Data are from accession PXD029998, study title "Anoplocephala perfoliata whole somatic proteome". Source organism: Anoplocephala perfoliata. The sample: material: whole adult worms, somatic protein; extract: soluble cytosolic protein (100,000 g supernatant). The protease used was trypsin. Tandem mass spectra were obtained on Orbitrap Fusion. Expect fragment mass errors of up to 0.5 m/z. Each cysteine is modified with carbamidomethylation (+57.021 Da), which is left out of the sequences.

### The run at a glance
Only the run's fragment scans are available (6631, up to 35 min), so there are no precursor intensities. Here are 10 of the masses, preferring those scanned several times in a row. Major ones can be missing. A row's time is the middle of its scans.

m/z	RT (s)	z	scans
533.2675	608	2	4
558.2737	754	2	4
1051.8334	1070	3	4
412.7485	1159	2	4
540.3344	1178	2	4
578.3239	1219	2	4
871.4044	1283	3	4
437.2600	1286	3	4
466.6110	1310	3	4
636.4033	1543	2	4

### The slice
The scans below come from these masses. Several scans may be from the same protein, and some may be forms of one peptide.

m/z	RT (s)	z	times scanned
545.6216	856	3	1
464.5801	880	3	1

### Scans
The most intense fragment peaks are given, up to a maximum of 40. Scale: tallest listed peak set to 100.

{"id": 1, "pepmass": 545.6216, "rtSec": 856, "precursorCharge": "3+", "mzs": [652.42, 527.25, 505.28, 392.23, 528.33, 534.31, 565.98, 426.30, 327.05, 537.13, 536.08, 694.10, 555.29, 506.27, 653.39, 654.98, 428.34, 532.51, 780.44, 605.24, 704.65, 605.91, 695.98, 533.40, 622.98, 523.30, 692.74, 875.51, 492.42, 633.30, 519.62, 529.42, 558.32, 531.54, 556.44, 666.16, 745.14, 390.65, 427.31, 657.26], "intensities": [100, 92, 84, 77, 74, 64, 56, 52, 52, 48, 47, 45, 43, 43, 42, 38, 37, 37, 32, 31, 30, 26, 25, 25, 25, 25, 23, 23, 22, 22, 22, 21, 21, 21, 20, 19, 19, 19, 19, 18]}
First choice: INVVEGNEQFISASK, 0.99
Fragment assignments: 390.65: y7(2+); 392.23: y4; 426.30: b4; 427.31: b4+i; 428.34: b8(2+); 492.42: b9(2+); 505.28: y5; 555.29: b5; 556.44: b5+i; 565.98: b10(2+); 605.24: y11(2+); 652.42: y6; 653.39: y6+i; 654.98: y12(2+); 666.16: b12(2+); 704.65: y13(2+); 745.14: b14(2+); 780.44: y7

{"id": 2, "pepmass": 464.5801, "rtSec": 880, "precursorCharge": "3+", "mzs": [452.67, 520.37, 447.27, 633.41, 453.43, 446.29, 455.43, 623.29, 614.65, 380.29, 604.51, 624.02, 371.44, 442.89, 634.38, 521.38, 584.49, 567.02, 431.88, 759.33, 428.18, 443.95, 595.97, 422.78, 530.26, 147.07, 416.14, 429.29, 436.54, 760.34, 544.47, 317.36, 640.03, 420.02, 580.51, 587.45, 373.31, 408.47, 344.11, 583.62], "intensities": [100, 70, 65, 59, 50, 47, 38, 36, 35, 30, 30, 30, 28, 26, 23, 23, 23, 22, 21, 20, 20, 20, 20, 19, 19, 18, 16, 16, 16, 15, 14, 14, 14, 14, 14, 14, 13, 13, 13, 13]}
First choice: SNTLNNDIM(ox)LIK, 0.99
Fragment assignments: 147.07: y1; 317.36: y5(2+); 373.31: y3; 380.29: b7(2+); 416.14: b4; 431.88: y7(2+); 520.37: y4; 521.38: y4+i; 530.26: b5; 567.02: b10(2+); 595.97: y10(2+); 614.65: b11-H2O(2+); 623.29: b11(2+); 633.41: y5; 634.38: y5+i; 759.33: b7

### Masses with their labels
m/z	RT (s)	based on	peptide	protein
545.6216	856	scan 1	INVVEGNEQFISASK	PRSS1 of Bos taurus, a contaminant
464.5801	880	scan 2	SNTLNNDIM(ox)LIK	PRSS1 of Bos taurus, a contaminant

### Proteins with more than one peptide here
- Scans 1 and 2: 2 peptides of Serine protease 1 (PRSS1, P00760, Bos taurus), a common contaminant. These scans cover residues 78-92 and 101-112 of its 246 residues.